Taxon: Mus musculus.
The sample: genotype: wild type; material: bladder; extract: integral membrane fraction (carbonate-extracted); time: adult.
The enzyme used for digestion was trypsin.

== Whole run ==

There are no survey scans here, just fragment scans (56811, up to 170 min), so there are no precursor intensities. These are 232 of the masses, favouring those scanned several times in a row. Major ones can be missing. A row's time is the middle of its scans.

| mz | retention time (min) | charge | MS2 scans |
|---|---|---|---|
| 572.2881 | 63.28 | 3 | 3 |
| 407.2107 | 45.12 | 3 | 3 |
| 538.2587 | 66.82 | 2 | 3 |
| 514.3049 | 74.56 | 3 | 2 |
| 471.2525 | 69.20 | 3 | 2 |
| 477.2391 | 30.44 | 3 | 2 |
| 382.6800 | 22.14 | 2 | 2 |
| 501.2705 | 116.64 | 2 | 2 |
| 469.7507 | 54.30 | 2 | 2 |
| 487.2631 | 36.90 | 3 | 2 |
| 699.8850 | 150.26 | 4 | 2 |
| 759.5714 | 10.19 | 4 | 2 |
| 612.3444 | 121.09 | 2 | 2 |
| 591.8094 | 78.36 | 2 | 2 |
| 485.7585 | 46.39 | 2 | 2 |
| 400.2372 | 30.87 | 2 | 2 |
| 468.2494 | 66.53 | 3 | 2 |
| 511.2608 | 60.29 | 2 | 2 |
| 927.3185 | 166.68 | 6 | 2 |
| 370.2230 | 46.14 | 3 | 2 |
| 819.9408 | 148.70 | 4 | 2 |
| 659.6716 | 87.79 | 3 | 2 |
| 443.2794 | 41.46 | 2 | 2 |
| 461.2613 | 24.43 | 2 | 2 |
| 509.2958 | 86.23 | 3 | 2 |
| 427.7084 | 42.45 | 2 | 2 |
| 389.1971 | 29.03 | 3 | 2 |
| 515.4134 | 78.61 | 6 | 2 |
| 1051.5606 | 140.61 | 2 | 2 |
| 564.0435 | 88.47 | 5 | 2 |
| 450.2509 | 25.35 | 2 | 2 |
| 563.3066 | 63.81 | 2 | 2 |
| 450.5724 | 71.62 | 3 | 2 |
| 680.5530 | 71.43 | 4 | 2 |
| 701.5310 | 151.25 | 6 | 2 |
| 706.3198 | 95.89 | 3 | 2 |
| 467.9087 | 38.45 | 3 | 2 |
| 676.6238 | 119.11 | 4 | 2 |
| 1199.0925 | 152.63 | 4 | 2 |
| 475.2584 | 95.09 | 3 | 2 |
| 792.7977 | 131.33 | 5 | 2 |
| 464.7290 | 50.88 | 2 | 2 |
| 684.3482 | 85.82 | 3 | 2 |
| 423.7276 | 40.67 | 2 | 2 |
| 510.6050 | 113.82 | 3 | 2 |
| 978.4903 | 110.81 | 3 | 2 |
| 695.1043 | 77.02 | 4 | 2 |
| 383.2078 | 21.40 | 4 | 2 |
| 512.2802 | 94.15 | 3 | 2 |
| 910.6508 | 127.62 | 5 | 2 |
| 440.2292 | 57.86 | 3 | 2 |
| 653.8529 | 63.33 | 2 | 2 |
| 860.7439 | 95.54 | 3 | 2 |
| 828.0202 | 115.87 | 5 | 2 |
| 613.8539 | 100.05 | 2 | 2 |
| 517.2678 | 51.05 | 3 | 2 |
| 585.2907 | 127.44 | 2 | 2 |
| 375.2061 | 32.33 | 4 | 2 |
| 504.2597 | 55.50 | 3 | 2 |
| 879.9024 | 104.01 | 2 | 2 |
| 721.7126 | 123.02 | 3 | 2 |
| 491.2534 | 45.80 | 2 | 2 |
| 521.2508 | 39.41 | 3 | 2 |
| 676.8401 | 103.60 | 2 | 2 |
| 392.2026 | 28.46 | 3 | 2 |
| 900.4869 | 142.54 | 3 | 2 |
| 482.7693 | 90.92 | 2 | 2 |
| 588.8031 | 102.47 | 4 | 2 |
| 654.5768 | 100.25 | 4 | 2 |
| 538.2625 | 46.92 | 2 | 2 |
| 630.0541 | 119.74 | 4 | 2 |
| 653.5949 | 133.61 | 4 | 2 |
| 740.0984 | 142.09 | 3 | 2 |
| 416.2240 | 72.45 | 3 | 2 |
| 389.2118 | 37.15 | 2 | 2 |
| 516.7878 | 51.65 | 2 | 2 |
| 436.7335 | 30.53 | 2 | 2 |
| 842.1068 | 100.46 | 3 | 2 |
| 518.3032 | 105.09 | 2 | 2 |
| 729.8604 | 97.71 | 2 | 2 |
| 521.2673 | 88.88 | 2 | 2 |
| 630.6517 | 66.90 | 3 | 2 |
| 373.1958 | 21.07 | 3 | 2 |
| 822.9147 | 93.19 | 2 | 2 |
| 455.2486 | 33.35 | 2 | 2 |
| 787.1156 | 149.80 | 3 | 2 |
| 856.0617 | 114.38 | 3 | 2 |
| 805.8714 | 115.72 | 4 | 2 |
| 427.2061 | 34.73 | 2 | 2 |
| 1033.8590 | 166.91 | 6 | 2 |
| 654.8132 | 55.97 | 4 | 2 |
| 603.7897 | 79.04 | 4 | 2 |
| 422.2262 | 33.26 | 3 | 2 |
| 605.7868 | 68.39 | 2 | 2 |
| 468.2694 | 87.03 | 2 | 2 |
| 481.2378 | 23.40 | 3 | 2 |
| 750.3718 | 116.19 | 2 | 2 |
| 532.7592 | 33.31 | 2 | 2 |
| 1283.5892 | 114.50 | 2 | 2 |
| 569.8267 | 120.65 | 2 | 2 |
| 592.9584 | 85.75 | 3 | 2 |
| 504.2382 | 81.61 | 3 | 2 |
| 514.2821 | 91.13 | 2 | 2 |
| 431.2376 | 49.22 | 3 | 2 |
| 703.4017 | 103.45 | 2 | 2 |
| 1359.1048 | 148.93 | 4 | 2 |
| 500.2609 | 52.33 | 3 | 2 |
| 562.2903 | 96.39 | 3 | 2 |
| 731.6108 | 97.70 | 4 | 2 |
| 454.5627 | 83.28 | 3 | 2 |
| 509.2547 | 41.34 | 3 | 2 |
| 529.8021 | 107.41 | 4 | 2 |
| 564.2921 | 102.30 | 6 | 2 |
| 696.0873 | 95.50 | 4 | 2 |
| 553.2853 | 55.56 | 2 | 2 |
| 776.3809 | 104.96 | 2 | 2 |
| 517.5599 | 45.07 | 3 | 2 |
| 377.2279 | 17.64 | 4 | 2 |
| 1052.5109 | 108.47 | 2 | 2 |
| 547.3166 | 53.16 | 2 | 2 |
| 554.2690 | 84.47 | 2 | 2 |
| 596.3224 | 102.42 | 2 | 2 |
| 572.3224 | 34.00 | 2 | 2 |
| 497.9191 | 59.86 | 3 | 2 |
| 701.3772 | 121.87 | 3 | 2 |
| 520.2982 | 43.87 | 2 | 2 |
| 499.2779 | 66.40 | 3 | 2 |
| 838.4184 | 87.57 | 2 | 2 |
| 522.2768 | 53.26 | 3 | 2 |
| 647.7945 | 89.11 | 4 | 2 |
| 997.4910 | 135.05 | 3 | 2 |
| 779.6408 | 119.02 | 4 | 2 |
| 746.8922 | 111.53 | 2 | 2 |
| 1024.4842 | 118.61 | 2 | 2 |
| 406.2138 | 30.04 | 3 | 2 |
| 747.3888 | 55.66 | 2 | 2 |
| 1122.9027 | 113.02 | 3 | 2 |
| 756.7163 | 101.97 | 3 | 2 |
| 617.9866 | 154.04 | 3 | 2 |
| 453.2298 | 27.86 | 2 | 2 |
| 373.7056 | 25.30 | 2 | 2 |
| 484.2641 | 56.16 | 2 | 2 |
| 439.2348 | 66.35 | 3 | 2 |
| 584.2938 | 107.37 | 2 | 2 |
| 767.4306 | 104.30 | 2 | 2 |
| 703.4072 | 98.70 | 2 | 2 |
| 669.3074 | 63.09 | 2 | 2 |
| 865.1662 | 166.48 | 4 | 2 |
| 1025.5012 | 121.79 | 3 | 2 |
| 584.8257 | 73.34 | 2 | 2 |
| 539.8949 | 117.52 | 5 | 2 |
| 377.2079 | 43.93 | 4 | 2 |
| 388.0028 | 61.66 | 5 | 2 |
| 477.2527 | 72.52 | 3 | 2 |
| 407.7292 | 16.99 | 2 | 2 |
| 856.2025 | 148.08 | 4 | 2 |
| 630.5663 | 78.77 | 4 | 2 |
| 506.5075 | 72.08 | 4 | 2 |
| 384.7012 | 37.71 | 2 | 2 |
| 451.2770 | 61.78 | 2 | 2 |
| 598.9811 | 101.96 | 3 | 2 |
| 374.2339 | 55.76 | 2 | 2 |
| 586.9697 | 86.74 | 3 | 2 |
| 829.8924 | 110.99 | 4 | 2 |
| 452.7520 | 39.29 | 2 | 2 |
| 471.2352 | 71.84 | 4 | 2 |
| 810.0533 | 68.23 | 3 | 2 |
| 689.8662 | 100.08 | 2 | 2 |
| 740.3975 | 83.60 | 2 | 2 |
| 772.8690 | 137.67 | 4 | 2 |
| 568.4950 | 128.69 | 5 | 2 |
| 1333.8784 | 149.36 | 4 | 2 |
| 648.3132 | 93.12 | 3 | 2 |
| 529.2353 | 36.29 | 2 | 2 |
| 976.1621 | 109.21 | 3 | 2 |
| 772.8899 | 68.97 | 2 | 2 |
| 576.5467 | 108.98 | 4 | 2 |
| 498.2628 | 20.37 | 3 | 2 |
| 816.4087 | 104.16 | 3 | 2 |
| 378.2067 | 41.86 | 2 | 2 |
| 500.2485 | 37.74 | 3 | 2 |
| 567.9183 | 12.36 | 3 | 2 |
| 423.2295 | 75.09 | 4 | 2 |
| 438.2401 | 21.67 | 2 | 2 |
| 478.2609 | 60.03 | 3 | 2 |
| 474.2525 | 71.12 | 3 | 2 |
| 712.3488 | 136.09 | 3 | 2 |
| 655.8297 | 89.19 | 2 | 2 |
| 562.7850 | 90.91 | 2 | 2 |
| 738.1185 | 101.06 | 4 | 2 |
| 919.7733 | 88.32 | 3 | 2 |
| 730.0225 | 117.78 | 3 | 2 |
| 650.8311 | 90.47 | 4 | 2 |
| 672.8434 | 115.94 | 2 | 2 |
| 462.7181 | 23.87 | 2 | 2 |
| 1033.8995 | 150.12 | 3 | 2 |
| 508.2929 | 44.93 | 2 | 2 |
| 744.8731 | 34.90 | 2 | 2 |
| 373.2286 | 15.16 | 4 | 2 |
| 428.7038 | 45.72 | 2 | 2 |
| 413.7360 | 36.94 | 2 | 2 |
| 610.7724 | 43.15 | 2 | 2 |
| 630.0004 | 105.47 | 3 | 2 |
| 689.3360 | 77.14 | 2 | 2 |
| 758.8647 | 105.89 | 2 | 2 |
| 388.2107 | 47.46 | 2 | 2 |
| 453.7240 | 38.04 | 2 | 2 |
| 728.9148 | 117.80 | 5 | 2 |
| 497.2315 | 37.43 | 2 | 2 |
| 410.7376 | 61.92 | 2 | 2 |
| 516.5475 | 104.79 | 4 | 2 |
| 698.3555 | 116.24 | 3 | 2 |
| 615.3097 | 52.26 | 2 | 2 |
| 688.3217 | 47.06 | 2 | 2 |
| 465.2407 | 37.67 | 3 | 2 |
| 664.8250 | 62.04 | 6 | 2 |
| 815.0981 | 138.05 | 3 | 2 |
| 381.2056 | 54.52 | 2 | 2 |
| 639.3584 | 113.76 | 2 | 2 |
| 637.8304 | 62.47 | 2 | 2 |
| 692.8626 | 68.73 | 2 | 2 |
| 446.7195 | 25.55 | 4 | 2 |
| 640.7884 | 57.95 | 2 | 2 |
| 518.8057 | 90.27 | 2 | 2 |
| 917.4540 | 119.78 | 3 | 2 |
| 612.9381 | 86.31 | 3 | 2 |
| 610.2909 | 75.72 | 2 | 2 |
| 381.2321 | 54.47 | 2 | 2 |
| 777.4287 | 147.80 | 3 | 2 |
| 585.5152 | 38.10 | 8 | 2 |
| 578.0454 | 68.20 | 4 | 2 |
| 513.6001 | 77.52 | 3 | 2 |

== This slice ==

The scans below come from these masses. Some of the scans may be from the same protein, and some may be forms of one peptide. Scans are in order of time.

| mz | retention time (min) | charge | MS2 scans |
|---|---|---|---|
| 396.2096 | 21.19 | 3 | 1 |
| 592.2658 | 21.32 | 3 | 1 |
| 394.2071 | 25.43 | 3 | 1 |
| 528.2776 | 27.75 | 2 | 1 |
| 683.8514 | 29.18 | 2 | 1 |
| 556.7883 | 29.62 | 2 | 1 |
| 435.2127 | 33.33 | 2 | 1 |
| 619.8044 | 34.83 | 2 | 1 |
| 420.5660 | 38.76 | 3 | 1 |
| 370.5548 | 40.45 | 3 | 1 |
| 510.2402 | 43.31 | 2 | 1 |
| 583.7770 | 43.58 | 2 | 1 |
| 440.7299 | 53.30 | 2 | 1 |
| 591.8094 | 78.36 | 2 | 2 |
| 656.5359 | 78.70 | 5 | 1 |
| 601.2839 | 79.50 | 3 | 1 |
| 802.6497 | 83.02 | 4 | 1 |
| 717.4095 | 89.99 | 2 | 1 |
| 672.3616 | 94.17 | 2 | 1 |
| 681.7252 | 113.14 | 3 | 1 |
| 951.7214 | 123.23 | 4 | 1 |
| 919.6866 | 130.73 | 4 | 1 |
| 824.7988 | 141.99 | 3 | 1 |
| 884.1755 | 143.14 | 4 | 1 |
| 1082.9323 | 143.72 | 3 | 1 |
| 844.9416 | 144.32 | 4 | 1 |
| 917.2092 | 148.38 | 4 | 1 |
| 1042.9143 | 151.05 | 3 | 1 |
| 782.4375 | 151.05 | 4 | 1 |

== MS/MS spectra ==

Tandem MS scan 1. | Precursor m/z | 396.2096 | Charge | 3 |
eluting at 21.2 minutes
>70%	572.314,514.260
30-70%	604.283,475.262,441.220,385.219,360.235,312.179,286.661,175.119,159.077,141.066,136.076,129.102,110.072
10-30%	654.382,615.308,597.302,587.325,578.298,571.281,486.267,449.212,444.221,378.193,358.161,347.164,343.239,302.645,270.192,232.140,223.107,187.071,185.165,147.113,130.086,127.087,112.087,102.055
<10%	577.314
Candidate: RLDETPDGRK - 99%
Source protein: Glycerol-3-phosphate acyltransferase 1, mitochondrial (Gpam, Q61586)
Peak labels: 514.260 is b_4, 572.314 is y_5, 385.219 is b_3, 286.661 is y_5²⁺, 129.102 is y_1-H2O, 475.262 is y_4, 360.235 is y_3, 102.055 is immonium E, 486.267 is a_4, 615.308 is b_5, 147.113 is y_1, 358.161 is internal-LDE, 127.087 is b_2-NH3²⁺, 130.086 is y_1-NH3, 112.087 is immonium R-NH3, 597.302 is b_5-H2O, 270.192 is b_2

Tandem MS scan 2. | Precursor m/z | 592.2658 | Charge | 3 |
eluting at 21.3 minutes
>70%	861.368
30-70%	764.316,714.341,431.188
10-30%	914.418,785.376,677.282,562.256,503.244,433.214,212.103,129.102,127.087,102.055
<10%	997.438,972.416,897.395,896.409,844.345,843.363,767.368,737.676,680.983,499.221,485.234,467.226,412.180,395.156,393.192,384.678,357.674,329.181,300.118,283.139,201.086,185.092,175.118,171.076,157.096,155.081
Candidate: KAESSPNAEPSDEGNSR - 99%
Source protein: SPARC-like protein 1 (Sparcl1, P70663)
Peak labels: 861.368 is y_8, 431.188 is y_8²⁺, 714.341 is b_7, 764.316 is y_7, 785.376 is b_8, 562.256 is y_5, 503.244 is b_5, 677.282 is y_6, 433.214 is y_4, 914.418 is b_9, 102.055 is immonium E, 212.103 is internal-PN, 393.192 is b_8²⁺, 843.363 is y_8-H2O, 485.234 is b_5-H2O, 175.118 is y_1, 185.092 is internal-SP, 201.086 is internal-AE, 157.096 is internal-SP-CO, 412.180 is internal-PNAE, 357.674 is b_7²⁺, 283.139 is internal-PNA, 300.118 is internal-PSD, 329.181 is b_3, 896.409 is b_9-H2O, 384.678 is b_8-NH3²⁺, 897.395 is b_9-NH3, 767.368 is b_8-H2O, 844.345 is y_8-NH3

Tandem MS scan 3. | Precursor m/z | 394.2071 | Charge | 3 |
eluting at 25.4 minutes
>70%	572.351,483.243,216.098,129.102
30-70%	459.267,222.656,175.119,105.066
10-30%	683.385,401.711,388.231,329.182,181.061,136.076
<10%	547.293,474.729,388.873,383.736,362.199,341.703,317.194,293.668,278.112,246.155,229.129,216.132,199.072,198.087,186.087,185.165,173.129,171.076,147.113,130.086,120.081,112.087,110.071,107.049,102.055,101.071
Candidate: SKYNEDIRR - 99%
Source protein: Mitochondrial fission 1 protein (Fis1, Q9CQ92)
Peak labels: 483.243 is y_7²⁺, 222.656 is y_3²⁺, 175.119 is y_1, 136.076 is immonium Y, 401.711 is y_6²⁺, 102.055 is immonium E, 216.132 is b_2, 112.087 is immonium R-NH3, 474.729 is y_7-NH3²⁺, 547.293 is y_8²⁺

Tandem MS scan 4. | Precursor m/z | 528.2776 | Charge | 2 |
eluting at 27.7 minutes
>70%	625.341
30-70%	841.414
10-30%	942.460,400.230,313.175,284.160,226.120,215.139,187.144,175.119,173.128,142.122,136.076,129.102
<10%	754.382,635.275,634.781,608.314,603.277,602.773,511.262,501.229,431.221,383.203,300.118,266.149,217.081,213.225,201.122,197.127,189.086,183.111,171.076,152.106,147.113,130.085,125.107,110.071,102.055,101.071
Candidate: LTSEPQPQR - 99%
Source protein: Ras-related protein Rab-14 (Rab14, Q91V41)
Peak labels: 625.341 is y_5, 841.414 is y_7, 187.144 is a_2, 175.119 is y_1, 215.139 is b_2, 400.230 is y_3, 313.175 is y_5²⁺, 942.460 is y_8, 284.160 is b_3-H2O, 226.120 is internal-PQ, 383.203 is y_3-NH3, 754.382 is y_6, 197.127 is b_2-H2O, 171.076 is internal-TS-H2O, 189.086 is internal-TS, 101.071 is immonium Q, 217.081 is internal-SE, 102.055 is immonium E, 431.221 is b_4, 511.262 is y_4-NH3, 608.314 is y_5-NH3

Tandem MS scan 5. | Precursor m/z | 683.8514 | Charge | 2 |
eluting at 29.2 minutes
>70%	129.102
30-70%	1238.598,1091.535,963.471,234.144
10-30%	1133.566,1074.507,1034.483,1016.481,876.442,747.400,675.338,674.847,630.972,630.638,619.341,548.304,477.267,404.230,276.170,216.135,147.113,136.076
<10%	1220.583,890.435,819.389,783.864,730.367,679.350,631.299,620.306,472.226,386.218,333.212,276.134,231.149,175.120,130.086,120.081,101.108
Candidate: KFQSEQAAGSVSK - 99%
Source protein: Mitochondrial fission 1 protein (Fis1, Q9CQ92)
Peak labels: 129.102 is y_1-H2O, 234.144 is y_2, 963.471 is y_10, 1091.535 is y_11, 1238.598 is y_12, 675.338 is parent-NH3²⁺, 147.113 is y_1, 548.304 is y_6, 477.267 is y_5, 674.847 is parent-H2O²⁺, 619.341 is y_7, 1074.507 is y_11-NH3, 276.170 is b_2, 876.442 is y_9, 1034.483 is b_10, 216.135 is y_2-H2O, 404.230 is b_3, 747.400 is y_8, 1016.481 is b_10-H2O, 1133.566 is b_11, 1220.583 is b_12, 819.389 is b_7, 890.435 is b_8, 386.218 is b_3-H2O, 333.212 is y_3, 130.086 is y_1-NH3, 101.108 is a_1, 276.134 is internal-FQ, 120.081 is immonium F, 730.367 is y_8-NH3, 620.306 is b_5

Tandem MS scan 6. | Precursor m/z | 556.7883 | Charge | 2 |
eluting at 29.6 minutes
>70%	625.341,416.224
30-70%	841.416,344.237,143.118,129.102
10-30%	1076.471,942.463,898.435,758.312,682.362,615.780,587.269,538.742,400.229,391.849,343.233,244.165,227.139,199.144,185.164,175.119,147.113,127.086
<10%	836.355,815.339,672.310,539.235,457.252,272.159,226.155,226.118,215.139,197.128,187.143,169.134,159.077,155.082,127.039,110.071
Relative to scan 4, the neutral mass is about 57.02 Da heavier. Shared peaks include that scan's y_1, y_3, y_5, y_7 and y_8. Moved by the same mass: that scan's b_2 to 272.159.
Candidate: [+57.0215]-LTSEPQPQR - 75% or LTSE[+57.0215]PQPQR - 5%
Localization is not certain.
Source protein: Ras-related protein Rab-14 (Rab14, Q91V41)
Peak labels under the best match: 625.341 is y_5, 143.118 is a_1, 841.416 is y_7, 942.463 is y_8, 244.165 is a_2, 175.119 is y_1, 400.229 is y_3, 272.159 is b_2

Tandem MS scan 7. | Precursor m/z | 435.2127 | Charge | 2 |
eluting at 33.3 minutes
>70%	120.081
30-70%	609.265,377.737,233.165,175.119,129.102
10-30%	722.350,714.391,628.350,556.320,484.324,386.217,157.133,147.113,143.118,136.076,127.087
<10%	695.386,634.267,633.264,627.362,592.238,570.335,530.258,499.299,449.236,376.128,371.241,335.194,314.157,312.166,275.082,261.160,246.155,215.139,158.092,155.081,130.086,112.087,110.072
Candidate: FLC[+57.0215]NTSK - 99%
Source protein: Phosphatidylglycerophosphatase and protein-tyrosine phosphatase 1 (Ptpmt1, Q66GT5)
Peak labels: 120.081 is immonium F, 609.265 is y_5, 233.165 is a_2, 129.102 is y_1-H2O, 722.350 is y_6, 147.113 is y_1, 130.086 is y_1-NH3, 335.194 is y_3, 592.238 is y_5-NH3, 449.236 is y_4, 261.160 is b_2, 376.128 is internal-C[+57.0215]NT

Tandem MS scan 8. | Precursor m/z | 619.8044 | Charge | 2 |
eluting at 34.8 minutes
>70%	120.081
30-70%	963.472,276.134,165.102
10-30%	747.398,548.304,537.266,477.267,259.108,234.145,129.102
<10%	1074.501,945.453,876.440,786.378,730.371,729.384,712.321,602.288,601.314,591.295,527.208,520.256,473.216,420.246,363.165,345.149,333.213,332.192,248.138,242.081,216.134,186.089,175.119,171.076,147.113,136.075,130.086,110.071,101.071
Relative to scan 5, this peptide measures about 128.09 Da lighter. The peaks in common include scan 5's y_1, y_2, y_3, y_5, y_6, y_8, y_9 and y_10. Moved by the same mass: that scan's b_3 to 276.134 (b_2 here).
Candidate: FQSEQAAGSVSK - 99%
Source protein: Mitochondrial fission 1 protein (Fis1, Q9CQ92)
Peak labels: 120.081 is immonium F, 963.472 is y_10, 276.134 is b_2, 129.102 is y_1-H2O, 259.108 is b_2-NH3, 477.267 is y_5, 548.304 is y_6, 234.145 is y_2, 747.398 is y_8, 537.266 is y_11-H2O²⁺, 730.371 is y_8-NH3, 147.113 is y_1, 876.440 is y_9, 420.246 is y_4, 101.071 is immonium Q, 945.453 is y_10-H2O, 333.213 is y_3, 130.086 is y_1-NH3, 363.165 is b_3, 216.134 is y_2-H2O, 729.384 is y_8-H2O, 248.138 is a_2

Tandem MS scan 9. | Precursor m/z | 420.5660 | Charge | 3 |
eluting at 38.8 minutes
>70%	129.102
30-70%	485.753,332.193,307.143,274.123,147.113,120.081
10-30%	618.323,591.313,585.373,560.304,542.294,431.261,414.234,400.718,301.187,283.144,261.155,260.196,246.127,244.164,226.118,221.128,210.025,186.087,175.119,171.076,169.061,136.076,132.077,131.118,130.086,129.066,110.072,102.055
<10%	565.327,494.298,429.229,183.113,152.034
Candidate: IKEVTEEVANK - 99%
Source protein: Mitofusin-1 (Mfn1, Q811U4)
Peak labels: 129.102 is y_1-H2O, 147.113 is y_1, 332.193 is y_3, 102.055 is immonium E, 261.155 is y_2, 130.086 is y_1-NH3, 431.261 is y_4, 414.234 is y_4-NH3, 560.304 is y_5, 542.294 is y_5-H2O

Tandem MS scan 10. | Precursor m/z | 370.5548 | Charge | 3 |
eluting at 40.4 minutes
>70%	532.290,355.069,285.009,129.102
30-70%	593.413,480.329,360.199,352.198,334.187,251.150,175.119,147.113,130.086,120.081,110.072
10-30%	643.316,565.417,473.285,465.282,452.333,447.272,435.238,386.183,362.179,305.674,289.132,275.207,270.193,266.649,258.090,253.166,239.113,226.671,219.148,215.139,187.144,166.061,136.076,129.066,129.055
Candidate: LHTLIPC[+57.0215]KK - 99%
Source protein: Mitofusin-1 (Mfn1, Q811U4)
Peak labels: 129.102 is y_1-H2O, 532.290 is y_4, 110.072 is immonium H, 147.113 is y_1, 130.086 is y_1-NH3, 352.198 is b_3, 251.150 is b_2, 334.187 is b_3-H2O, 447.272 is b_4-H2O, 465.282 is b_4, 435.238 is y_3, 266.649 is y_4²⁺, 275.207 is y_2, 386.183 is internal-PC[+57.0215]K

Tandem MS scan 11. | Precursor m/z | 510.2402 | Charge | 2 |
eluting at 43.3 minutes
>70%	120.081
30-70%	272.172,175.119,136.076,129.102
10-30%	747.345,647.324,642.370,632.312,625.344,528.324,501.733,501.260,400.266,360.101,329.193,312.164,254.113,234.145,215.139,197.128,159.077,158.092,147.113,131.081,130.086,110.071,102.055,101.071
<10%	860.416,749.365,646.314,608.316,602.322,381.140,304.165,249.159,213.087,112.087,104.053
Candidate: C[+39.9949]SFNQKPR - 70%
Source protein: FXYD domain-containing ion transport regulator 6 (Fxyd6, Q9D164), if the peptide is right
Peak labels: 120.081 is immonium F, 175.119 is y_1, 272.172 is y_2, 400.266 is y_3, 642.370 is y_5, 101.071 is immonium Q, 528.324 is y_4, 625.344 is y_5-NH3, 158.092 is y_1-NH3, 360.101 is b_3-H2O, 112.087 is immonium R-NH3

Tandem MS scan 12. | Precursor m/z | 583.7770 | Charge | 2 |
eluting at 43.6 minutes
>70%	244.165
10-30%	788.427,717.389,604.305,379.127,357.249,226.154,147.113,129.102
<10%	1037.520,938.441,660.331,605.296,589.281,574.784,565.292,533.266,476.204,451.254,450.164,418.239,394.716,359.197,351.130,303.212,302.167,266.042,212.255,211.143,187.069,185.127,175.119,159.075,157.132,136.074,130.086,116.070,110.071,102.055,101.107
Candidate: NC[+47.9847]LALADDRK - 90%
Source protein: Core histone macro-H2A.1 (Macroh2a1, Q9QZQ8)
Peak labels: 129.102 is y_1-H2O, 604.305 is y_5, 379.127 is b_3, 788.427 is y_7, 147.113 is y_1, 717.389 is y_6, 418.239 is y_3, 533.266 is y_4, 394.716 is y_7²⁺, 450.164 is b_4, 130.086 is y_1-NH3, 451.254 is y_8²⁺, 266.042 is b_2, 303.212 is y_2, 359.197 is y_6²⁺, 351.130 is a_3, 101.107 is immonium K

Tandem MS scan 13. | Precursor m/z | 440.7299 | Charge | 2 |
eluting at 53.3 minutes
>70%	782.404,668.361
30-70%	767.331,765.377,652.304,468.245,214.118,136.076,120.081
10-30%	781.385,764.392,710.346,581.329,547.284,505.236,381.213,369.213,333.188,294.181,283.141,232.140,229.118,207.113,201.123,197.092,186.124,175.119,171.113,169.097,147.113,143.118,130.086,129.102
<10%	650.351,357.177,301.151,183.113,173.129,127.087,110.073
Candidate: VAYSLDGR - 99%
Source protein: Lactadherin (Mfge8, P21956)
Peak labels: 136.076 is immonium Y, 710.346 is y_6, 232.140 is y_2, 143.118 is a_2, 547.284 is y_5, 175.119 is y_1, 781.385 is y_7, 171.113 is b_2
Looks chimeric with: VNSLSSFK (2+), giving 147.113 is y_1, 214.118 is b_2, 294.181 is y_2, 301.151 is b_3, 381.213 is y_3, 468.245 is y_4, 581.329 is y_5, 668.361 is y_6, 782.404 is y_7

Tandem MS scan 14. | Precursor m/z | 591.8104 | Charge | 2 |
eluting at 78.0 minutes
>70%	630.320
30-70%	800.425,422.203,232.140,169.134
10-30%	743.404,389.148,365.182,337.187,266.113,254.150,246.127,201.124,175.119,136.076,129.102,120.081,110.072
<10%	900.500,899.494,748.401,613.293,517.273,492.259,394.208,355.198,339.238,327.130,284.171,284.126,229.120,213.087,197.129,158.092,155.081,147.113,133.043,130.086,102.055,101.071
Candidate: unidentified

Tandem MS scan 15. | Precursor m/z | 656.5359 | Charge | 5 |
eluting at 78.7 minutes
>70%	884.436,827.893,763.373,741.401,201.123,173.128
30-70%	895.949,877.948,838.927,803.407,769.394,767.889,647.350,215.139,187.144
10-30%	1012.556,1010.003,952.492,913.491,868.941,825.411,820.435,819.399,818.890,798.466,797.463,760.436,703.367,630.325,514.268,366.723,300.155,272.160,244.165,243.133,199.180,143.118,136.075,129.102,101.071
Candidate: KIYQNIQDGSLDLNAAESGVQHKPSAPQGGR - 90%
Source protein: Ras-related protein Rab-14 (Rab14, Q91V41)
Peak labels: 769.394 is y_8, 803.407 is y_16²⁺, 895.949 is y_18²⁺, 838.927 is y_17²⁺, 647.350 is b_5, 767.889 is y_15²⁺, 630.325 is b_5-NH3, 703.367 is y_14²⁺, 1010.003 is y_20²⁺, 760.436 is b_6, 952.492 is y_19²⁺, 101.071 is immonium Q, 136.075 is immonium Y, 514.268 is y_5

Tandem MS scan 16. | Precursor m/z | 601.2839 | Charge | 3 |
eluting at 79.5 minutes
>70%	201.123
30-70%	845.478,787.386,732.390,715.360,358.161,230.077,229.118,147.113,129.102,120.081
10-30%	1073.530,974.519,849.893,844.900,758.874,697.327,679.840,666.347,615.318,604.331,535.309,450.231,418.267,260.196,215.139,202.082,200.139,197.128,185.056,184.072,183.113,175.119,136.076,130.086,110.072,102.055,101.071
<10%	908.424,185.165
Candidate: none found
A peptide near this m/z would explain some peaks: DLELQADSAIK (2+), giving 147.113 is y_1, 229.118 is b_2, 260.196 is y_2, 358.161 is b_3, 418.267 is y_4, 604.331 is y_6, 732.390 is y_7, 845.478 is y_8, 974.519 is y_9

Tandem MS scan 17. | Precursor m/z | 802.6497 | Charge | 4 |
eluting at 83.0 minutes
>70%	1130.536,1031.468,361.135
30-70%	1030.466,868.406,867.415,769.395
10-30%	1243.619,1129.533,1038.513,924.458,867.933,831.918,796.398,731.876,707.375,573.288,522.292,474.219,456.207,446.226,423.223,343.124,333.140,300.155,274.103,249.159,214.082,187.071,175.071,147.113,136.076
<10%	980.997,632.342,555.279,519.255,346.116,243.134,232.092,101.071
Candidate: IYQNIQDGSLDLNAAESGVQH[+57.0215]KPSAPQGGR - 25% or IYQNIQDGSLDLNAAESGVQHK[+57.0215]PSAPQGGR - 10%
Localization is not certain.
Source protein: Ras-related protein Rab-14 (Rab14, Q91V41), if the peptide is right
Peak labels under the best match: 769.395 is y_8, 831.918 is y_16²⁺, 924.458 is y_18²⁺, 136.076 is immonium Y, 796.398 is y_15²⁺, 731.876 is y_14²⁺, 1038.513 is y_20²⁺, 249.159 is a_2, 519.255 is b_4, 101.071 is immonium Q, 632.342 is b_5, 980.997 is y_19²⁺

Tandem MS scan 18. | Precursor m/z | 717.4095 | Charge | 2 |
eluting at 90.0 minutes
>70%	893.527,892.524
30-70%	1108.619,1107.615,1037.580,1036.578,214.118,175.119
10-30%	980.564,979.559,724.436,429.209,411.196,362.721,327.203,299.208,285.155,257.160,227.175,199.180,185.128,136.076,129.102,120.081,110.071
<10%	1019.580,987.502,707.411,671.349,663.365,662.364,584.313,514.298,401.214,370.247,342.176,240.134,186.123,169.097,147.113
Candidate: GGVIAGSPAPPELIR - 99%
Source protein: Medium-chain acyl-CoA ligase ACSF2, mitochondrial (Acsf2, Q8VCW8)
Peak labels: 893.527 is y_8 isotope, 892.524 is y_8, 1037.580 is y_10 isotope, 214.118 is b_3, 1036.578 is y_10, 1107.615 is y_11, 175.119 is y_1, 724.436 is y_6, 980.564 is y_9 isotope, 979.559 is y_9, 327.203 is b_4, 299.208 is a_4, 186.123 is a_3, 707.411 is y_6-NH3

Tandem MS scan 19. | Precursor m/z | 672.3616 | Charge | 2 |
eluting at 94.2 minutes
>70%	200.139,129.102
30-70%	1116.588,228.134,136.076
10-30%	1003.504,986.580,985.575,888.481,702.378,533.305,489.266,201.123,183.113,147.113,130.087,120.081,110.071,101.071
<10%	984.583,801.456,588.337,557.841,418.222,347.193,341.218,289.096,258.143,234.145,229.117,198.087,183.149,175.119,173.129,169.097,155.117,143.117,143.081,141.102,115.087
Candidate: NILDSVNVAAAEK - 99%
Source protein: Mitofusin-1 (Mfn1, Q811U4)
Peak labels: 200.139 is a_2, 129.102 is y_1-H2O, 228.134 is b_2, 1116.588 is y_11, 1003.504 is y_10, 147.113 is y_1, 888.481 is y_9, 201.123 is internal-LD-CO, 489.266 is y_5, 702.378 is y_7, 130.087 is y_1-NH3, 341.218 is b_3, 115.087 is internal-AA-CO, 347.193 is y_3, 229.117 is internal-LD, 588.337 is y_6, 143.081 is internal-AA, 258.143 is y_2-H2O

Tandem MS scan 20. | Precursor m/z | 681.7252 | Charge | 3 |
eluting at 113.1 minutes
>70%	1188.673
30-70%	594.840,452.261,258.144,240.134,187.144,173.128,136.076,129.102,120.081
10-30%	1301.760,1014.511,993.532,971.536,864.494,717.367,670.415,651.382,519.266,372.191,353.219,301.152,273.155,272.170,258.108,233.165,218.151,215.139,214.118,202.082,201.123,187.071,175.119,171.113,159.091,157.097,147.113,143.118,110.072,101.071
Candidate: GVTIASGGVLPNIH[+57.0215]PELLAK - 40%
Source protein: Core histone macro-H2A.1 (Macroh2a1, Q9QZQ8), if the peptide is right
Peak labels: 1188.673 is y_10, 594.840 is y_10²⁺, 129.102 is a_2, 258.144 is b_3, 240.134 is b_3-H2O, 187.144 is internal-TI-CO, 301.152 is internal-SGGV, 670.415 is y_6, 651.382 is y_11²⁺, 214.118 is internal-GGV, 157.097 is b_2, 201.123 is y_2-NH3, 147.113 is y_1, 215.139 is internal-TI, 353.219 is b_4-H2O, 864.494 is y_7, 519.266 is internal-PNIH[+57.0215], 110.072 is immonium H, 1301.760 is y_11, 218.151 is y_2, 202.082 is internal-SGG

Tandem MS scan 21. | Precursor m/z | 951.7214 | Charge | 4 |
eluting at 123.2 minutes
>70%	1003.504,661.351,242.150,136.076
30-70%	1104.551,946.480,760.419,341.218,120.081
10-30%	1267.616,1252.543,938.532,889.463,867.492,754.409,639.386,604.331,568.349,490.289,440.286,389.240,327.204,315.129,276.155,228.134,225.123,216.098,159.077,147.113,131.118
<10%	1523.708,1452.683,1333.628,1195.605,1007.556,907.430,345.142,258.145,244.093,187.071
Candidate: LQVVQADIASIDSDAVVHPTNTDFYTGGEVGNTLEK - 99%
Source protein: Core histone macro-H2A.1 (Macroh2a1, Q9QZQ8)
Peak labels: 136.076 is immonium Y, 242.150 is b_2, 1003.504 is y_10, 661.351 is y_6, 120.081 is immonium F, 341.218 is b_3, 1104.551 is y_11, 760.419 is y_7, 946.480 is y_9, 754.409 is b_7, 440.286 is b_4, 867.492 is b_8, 889.463 is y_8, 1267.616 is y_12, 639.386 is b_6, 276.155 is y_2, 938.532 is b_9, 604.331 is y_5, 490.289 is y_4, 327.204 is internal-QVV, 159.077 is internal-AS, 315.129 is internal-QAD, 216.098 is internal-TN, 228.134 is internal-QV, 147.113 is y_1, 568.349 is b_5, 225.123 is b_2-NH3, 389.240 is y_3, 1007.556 is b_10-H2O, 258.145 is y_2-H2O, 1195.605 is b_23²⁺, 244.093 is internal-GGE, 345.142 is internal-TGGE, 187.071 is internal-AD

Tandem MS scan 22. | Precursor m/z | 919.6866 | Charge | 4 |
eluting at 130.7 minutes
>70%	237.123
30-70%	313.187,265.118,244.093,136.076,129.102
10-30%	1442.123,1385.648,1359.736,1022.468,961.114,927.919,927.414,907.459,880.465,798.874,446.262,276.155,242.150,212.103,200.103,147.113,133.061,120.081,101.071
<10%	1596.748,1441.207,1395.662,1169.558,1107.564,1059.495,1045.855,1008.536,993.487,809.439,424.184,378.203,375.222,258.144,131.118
Candidate: KAASLC[+57.0215]YLLSN[+0.9840]EGTISLPC[+57.0215]QTFYQVC[+57.0215]HETVGK - 40% or KAASLC[+57.0215]YLLSNEGTISLPC[+57.0215]QTFYQVC[+57.0215]HETVGK at M+1 - 15%
A deamidated peptide is hard to tell from a heavier isotope of the unmodified one.
Source protein: Glycerol-3-phosphate acyltransferase 1, mitochondrial (Gpam, Q61586), if the peptide is right
Peak labels under the best match: 129.102 is y_1-H2O, 136.076 is immonium Y, 927.919 is y_15²⁺ isotope, 927.414 is y_15²⁺, 798.874 is y_13²⁺, 907.459 is b_8, 120.081 is immonium F, 147.113 is y_1, 101.071 is immonium Q, 258.144 is y_5-H2O²⁺, 1596.748 is y_13

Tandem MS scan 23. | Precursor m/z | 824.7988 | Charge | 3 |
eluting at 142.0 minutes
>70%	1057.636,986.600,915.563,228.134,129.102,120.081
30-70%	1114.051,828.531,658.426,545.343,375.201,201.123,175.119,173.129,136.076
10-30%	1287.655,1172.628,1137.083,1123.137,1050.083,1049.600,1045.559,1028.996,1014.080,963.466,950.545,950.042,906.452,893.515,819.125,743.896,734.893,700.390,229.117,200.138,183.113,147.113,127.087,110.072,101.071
Candidate: LNFAQLKEEVDKAASGLLSIGLR - 99%
Source protein: Medium-chain acyl-CoA ligase ACSF2, mitochondrial (Acsf2, Q8VCW8)
Peak labels: 915.563 is y_9, 986.600 is y_10, 228.134 is b_2, 120.081 is immonium F, 1057.636 is y_11, 828.531 is y_8, 175.119 is y_1, 173.129 is internal-LS-CO, 658.426 is y_6, 375.201 is b_3, 201.123 is internal-LS, 545.343 is y_5, 1049.600 is y_20²⁺, 950.545 is y_18²⁺ isotope, 183.113 is internal-LS-H2O, 743.896 is b_13²⁺, 101.071 is immonium Q, 200.138 is a_2, 1123.137 is y_21²⁺, 893.515 is y_17²⁺, 229.117 is internal-EV, 734.893 is b_13-H2O²⁺, 1287.655 is b_11, 1014.080 is y_19²⁺, 819.125 is parent-NH3³⁺, 1172.628 is b_10, 950.042 is y_18²⁺

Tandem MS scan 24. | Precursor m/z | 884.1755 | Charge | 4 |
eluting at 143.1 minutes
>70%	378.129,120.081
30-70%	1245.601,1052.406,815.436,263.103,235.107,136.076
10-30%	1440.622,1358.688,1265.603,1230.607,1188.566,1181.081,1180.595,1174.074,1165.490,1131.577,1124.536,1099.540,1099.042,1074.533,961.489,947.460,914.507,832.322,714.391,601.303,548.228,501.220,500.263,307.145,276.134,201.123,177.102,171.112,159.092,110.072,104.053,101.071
Candidate: DFDLGFSGNSEDVVMHAIQLLGNC[+57.0215]VTITHTSR - 90%
Source protein: Glycerol-3-phosphate acyltransferase 1, mitochondrial (Gpam, Q61586)
Peak labels: 378.129 is b_3, 120.081 is immonium F, 235.107 is a_2, 1245.601 is y_11, 815.436 is y_7, 263.103 is b_2, 601.303 is y_5, 110.072 is immonium H, 914.507 is y_8, 1074.533 is y_9, 714.391 is y_6, 104.053 is immonium M, 201.123 is internal-VT, 1358.688 is y_12, 500.263 is y_4, 171.112 is internal-LG, 548.228 is b_5, 101.071 is immonium Q, 1188.566 is y_10

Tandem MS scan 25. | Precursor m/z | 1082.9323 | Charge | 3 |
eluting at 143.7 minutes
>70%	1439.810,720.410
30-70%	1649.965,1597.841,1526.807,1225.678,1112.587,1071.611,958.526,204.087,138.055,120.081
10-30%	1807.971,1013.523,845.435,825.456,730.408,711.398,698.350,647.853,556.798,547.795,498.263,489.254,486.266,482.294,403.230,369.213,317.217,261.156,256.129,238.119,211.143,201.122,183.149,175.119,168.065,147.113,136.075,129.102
Candidate: SERLPDLTTVISVDAPLPGTLLLDDIVAAGGK - 90%
Source protein: Medium-chain acyl-CoA ligase ACSF2, mitochondrial (Acsf2, Q8VCW8)
Peak labels: 1439.810 is y_15, 720.410 is y_15²⁺, 1112.587 is b_10, 958.526 is y_10, 1649.965 is y_17, 1597.841 is b_15, 1225.678 is b_11, 1526.807 is b_14, 1071.611 is y_11, 845.435 is y_9, 183.149 is internal-LP-CO, 129.102 is y_1-H2O, 498.263 is b_9-H2O²⁺, 261.156 is y_3, 547.795 is b_10-H2O²⁺, 1807.971 is b_17, 482.294 is internal-PGTLL, 556.798 is b_10²⁺, 711.398 is y_15-H2O²⁺, 403.230 is y_5, 647.853 is b_12-H2O²⁺, 211.143 is internal-LP, 1013.523 is b_9, 201.122 is internal-TV, 369.213 is internal-LPGT, 698.350 is b_6, 486.266 is b_4, 730.408 is y_8, 256.129 is internal-PGT, 147.113 is y_1, 238.119 is internal-PGT-H2O

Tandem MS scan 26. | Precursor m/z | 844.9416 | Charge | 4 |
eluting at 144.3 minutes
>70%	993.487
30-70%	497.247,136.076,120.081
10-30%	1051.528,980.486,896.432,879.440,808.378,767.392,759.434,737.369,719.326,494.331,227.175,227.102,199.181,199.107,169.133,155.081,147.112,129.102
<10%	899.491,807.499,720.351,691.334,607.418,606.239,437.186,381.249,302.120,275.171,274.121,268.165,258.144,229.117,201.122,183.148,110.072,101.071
Candidate: LLGPLLEAYSSAAIFVHNFSGPVPESEYLQK - 90%
Source protein: Glycerol-3-phosphate acyltransferase 1, mitochondrial (Gpam, Q61586)
Peak labels: 993.487 is y_8, 497.247 is y_8²⁺, 136.076 is immonium Y, 120.081 is immonium F, 767.392 is y_6, 199.181 is a_2, 227.102 is internal-PE, 980.486 is y_17-H2O²⁺, 129.102 is y_1-H2O, 147.112 is y_1, 896.432 is y_7, 155.081 is internal-GP, 719.326 is internal-PESEYL, 227.175 is b_2, 199.107 is internal-PE-CO, 494.331 is b_5, 268.165 is internal-LGP, 258.144 is y_2-NH3, 381.249 is b_4, 275.171 is y_2, 607.418 is b_6, 606.239 is internal-PESEY, 110.072 is immonium H, 101.071 is immonium Q, 807.499 is b_8

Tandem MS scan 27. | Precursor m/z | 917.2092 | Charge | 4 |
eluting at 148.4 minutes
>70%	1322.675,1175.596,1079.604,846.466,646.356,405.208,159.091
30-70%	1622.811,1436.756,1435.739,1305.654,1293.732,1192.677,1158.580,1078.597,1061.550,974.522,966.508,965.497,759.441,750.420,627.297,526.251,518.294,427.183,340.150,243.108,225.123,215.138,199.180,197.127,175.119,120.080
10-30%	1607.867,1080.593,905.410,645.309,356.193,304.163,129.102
Candidate: ELDSVTLTC[+57.0215]LSNDIGANIQWLFNSQSLQLTER - 90%
Source protein: Cell adhesion molecule CEACAM1 (Ceacam1, P31809)
Peak labels: 846.466 is y_7, 1175.596 is y_10, 1322.675 is y_11, 405.208 is y_3, 646.356 is y_5, 159.091 is immonium W, 518.294 is y_4, 215.138 is a_2, 120.080 is immonium F, 1061.550 is y_9, 759.441 is y_6, 175.119 is y_1, 974.522 is y_8, 225.123 is b_2-H2O, 526.251 is b_5-H2O, 427.183 is b_4-H2O, 340.150 is b_3-H2O, 243.108 is internal-GAN, 627.297 is b_6-H2O, 1158.580 is y_10-NH3, 1435.739 is y_12, 1305.654 is y_11-NH3, 356.193 is internal-NIQ, 304.163 is y_2, 645.309 is b_6

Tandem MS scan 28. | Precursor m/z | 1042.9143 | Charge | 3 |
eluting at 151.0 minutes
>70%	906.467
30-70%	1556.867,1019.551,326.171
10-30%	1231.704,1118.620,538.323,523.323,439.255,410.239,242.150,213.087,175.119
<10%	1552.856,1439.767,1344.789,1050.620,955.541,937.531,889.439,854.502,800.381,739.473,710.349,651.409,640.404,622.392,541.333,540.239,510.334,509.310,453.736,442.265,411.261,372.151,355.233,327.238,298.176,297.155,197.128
Candidate: AGLLSVVVDTLSSNTIPDILVIPVGISYDR - 99%
Source protein: Glycerol-3-phosphate acyltransferase 1, mitochondrial (Gpam, Q61586)
Peak labels: 906.467 is y_8, 1556.867 is y_14, 1019.551 is y_9, 326.171 is internal-IPD, 1118.620 is y_10, 213.087 is internal-PD, 439.255 is internal-IPDI, 1231.704 is y_11, 538.323 is internal-PDILV, 523.323 is b_6-H2O, 242.150 is b_3, 175.119 is y_1, 640.404 is b_7, 710.349 is y_6, 651.409 is internal-PDILVI, 541.333 is b_6, 622.392 is b_7-H2O, 1439.767 is b_15-H2O, 739.473 is b_8, 1050.620 is b_11-H2O, 540.239 is y_4, 955.541 is b_10, 937.531 is b_10-H2O, 355.233 is b_4, 1344.789 is y_12, 453.736 is y_8²⁺, 889.439 is y_8-NH3, 1552.856 is b_16-H2O, 197.128 is internal-PV, 854.502 is b_9, 442.265 is b_5, 327.238 is a_4

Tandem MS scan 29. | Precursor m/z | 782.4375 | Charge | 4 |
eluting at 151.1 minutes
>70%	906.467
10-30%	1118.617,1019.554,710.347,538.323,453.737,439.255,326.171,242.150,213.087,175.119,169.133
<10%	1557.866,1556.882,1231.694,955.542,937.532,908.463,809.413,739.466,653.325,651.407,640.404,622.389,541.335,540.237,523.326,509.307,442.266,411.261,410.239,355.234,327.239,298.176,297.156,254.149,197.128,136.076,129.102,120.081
Same neutral mass as scan 28, at another charge and at about the same time. Recurring here: that scan's y_4, y_6, y_8, y_8²⁺, y_9, y_10, y_11 and y_14.
Candidate: AGLLSVVVDTLSSNTIPDILVIPVGISYDR - 99%
Source protein: Glycerol-3-phosphate acyltransferase 1, mitochondrial (Gpam, Q61586)
Peak labels: 906.467 is y_8, 326.171 is internal-IPD, 710.347 is y_6, 453.737 is y_8²⁺, 213.087 is internal-PD, 1019.554 is y_9, 242.150 is b_3, 538.323 is internal-PDILV, 439.255 is internal-IPDI, 169.133 is internal-PV-CO, 1118.617 is y_10, 175.119 is y_1, 809.413 is y_7, 523.326 is b_6-H2O, 197.128 is internal-PV, 640.404 is b_7, 540.237 is y_4, 1556.882 is y_14, 651.407 is internal-PDILVI, 653.325 is y_5, 442.266 is b_5, 541.335 is b_6, 1231.694 is y_11, 955.542 is b_10, 254.149 is internal-PVG, 355.234 is b_4, 739.466 is b_8, 136.076 is immonium Y, 327.239 is a_4, 937.532 is b_10-H2O, 622.389 is b_7-H2O

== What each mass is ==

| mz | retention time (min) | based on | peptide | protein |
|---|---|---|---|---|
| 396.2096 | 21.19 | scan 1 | RLDETPDGRK | Gpam |
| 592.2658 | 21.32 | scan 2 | KAESSPNAEPSDEGNSR | Sparcl1 |
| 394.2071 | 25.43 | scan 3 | SKYNEDIRR | Fis1 |
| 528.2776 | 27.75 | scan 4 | LTSEPQPQR | Rab14 |
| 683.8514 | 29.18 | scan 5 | KFQSEQAAGSVSK | Fis1 |
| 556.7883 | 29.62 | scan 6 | [+57.0215]-LTSEPQPQR (site uncertain) | Rab14 |
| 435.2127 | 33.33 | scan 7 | FLC[+57.0215]NTSK | Ptpmt1 |
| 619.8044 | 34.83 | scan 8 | FQSEQAAGSVSK | Fis1 |
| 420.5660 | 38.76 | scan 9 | IKEVTEEVANK | Mfn1 |
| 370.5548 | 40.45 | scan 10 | LHTLIPC[+57.0215]KK | Mfn1 |
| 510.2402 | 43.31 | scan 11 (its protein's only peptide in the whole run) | C[+39.9949]SFNQKPR (uncertain) | Fxyd6, if the peptide is right (rests on one peptide) |
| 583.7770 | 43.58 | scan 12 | NC[+47.9847]LALADDRK | Macroh2a1 |
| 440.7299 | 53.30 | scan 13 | VAYSLDGR | Mfge8 |
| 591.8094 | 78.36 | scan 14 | unknown | - |
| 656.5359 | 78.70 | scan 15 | KIYQNIQDGSLDLNAAESGVQHKPSAPQGGR | Rab14 |
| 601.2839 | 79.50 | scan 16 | unknown | - |
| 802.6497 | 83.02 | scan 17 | IYQNIQDGSLDLNAAESGVQH[+57.0215]KPSAPQGGR (only a guess) | Rab14, if the peptide is right |
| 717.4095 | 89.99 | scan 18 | GGVIAGSPAPPELIR | Acsf2 |
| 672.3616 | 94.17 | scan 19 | NILDSVNVAAAEK | Mfn1 |
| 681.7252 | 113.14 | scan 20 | GVTIASGGVLPNIH[+57.0215]PELLAK (only a guess) | Macroh2a1, if the peptide is right |
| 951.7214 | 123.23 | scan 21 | LQVVQADIASIDSDAVVHPTNTDFYTGGEVGNTLEK | Macroh2a1 |
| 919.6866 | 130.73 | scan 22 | KAASLC[+57.0215]YLLSN[+0.9840]EGTISLPC[+57.0215]QTFYQVC[+57.0215]HETVGK (only a guess) | Gpam, if the peptide is right |
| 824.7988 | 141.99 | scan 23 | LNFAQLKEEVDKAASGLLSIGLR | Acsf2 |
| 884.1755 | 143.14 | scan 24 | DFDLGFSGNSEDVVMHAIQLLGNC[+57.0215]VTITHTSR | Gpam |
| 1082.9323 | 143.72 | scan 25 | SERLPDLTTVISVDAPLPGTLLLDDIVAAGGK | Acsf2 |
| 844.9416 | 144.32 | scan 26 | LLGPLLEAYSSAAIFVHNFSGPVPESEYLQK | Gpam |
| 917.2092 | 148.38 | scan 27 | ELDSVTLTC[+57.0215]LSNDIGANIQWLFNSQSLQLTER | Ceacam1 |
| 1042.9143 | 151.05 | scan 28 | AGLLSVVVDTLSSNTIPDILVIPVGISYDR | Gpam |
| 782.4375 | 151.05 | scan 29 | AGLLSVVVDTLSSNTIPDILVIPVGISYDR | Gpam |

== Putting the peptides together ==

- Scans 1, 24, 26, 28 and 29: 4 peptides of Glycerol-3-phosphate acyltransferase 1, mitochondrial (Gpam, Q61586). These scans cover residues 279-288, 329-358, 520-551 and 723-753 of its 827 residues. Scan 22 may belong here too.
- Scans 3, 5 and 8: 3 peptides of Mitochondrial fission 1 protein (Fis1, Q9CQ92). These scans cover residues 20-32 and 45-53 of its 152 residues.
- Scans 4, 6 and 15: 2 peptides of Ras-related protein Rab-14 (Rab14, Q91V41). These scans cover residues 171-210 of its 215 residues. Scan 17 may belong here too.
- Scans 9, 10 and 19: 3 peptides of Mitofusin-1 (Mfn1, Q811U4). These scans cover residues 353-365, 398-408 and 492-500 of its 741 residues.
- Scans 12 and 21: 2 peptides of Core histone macro-H2A.1 (Macroh2a1, Q9QZQ8). These scans cover residues 197-232 and 293-302 of its 369 residues. Scan 20 may belong here too.
- Scans 18, 23 and 25: 3 peptides of Medium-chain acyl-CoA ligase ACSF2, mitochondrial (Acsf2, Q8VCW8). These scans cover residues 100-122, 207-238 and 379-393 of its 615 residues.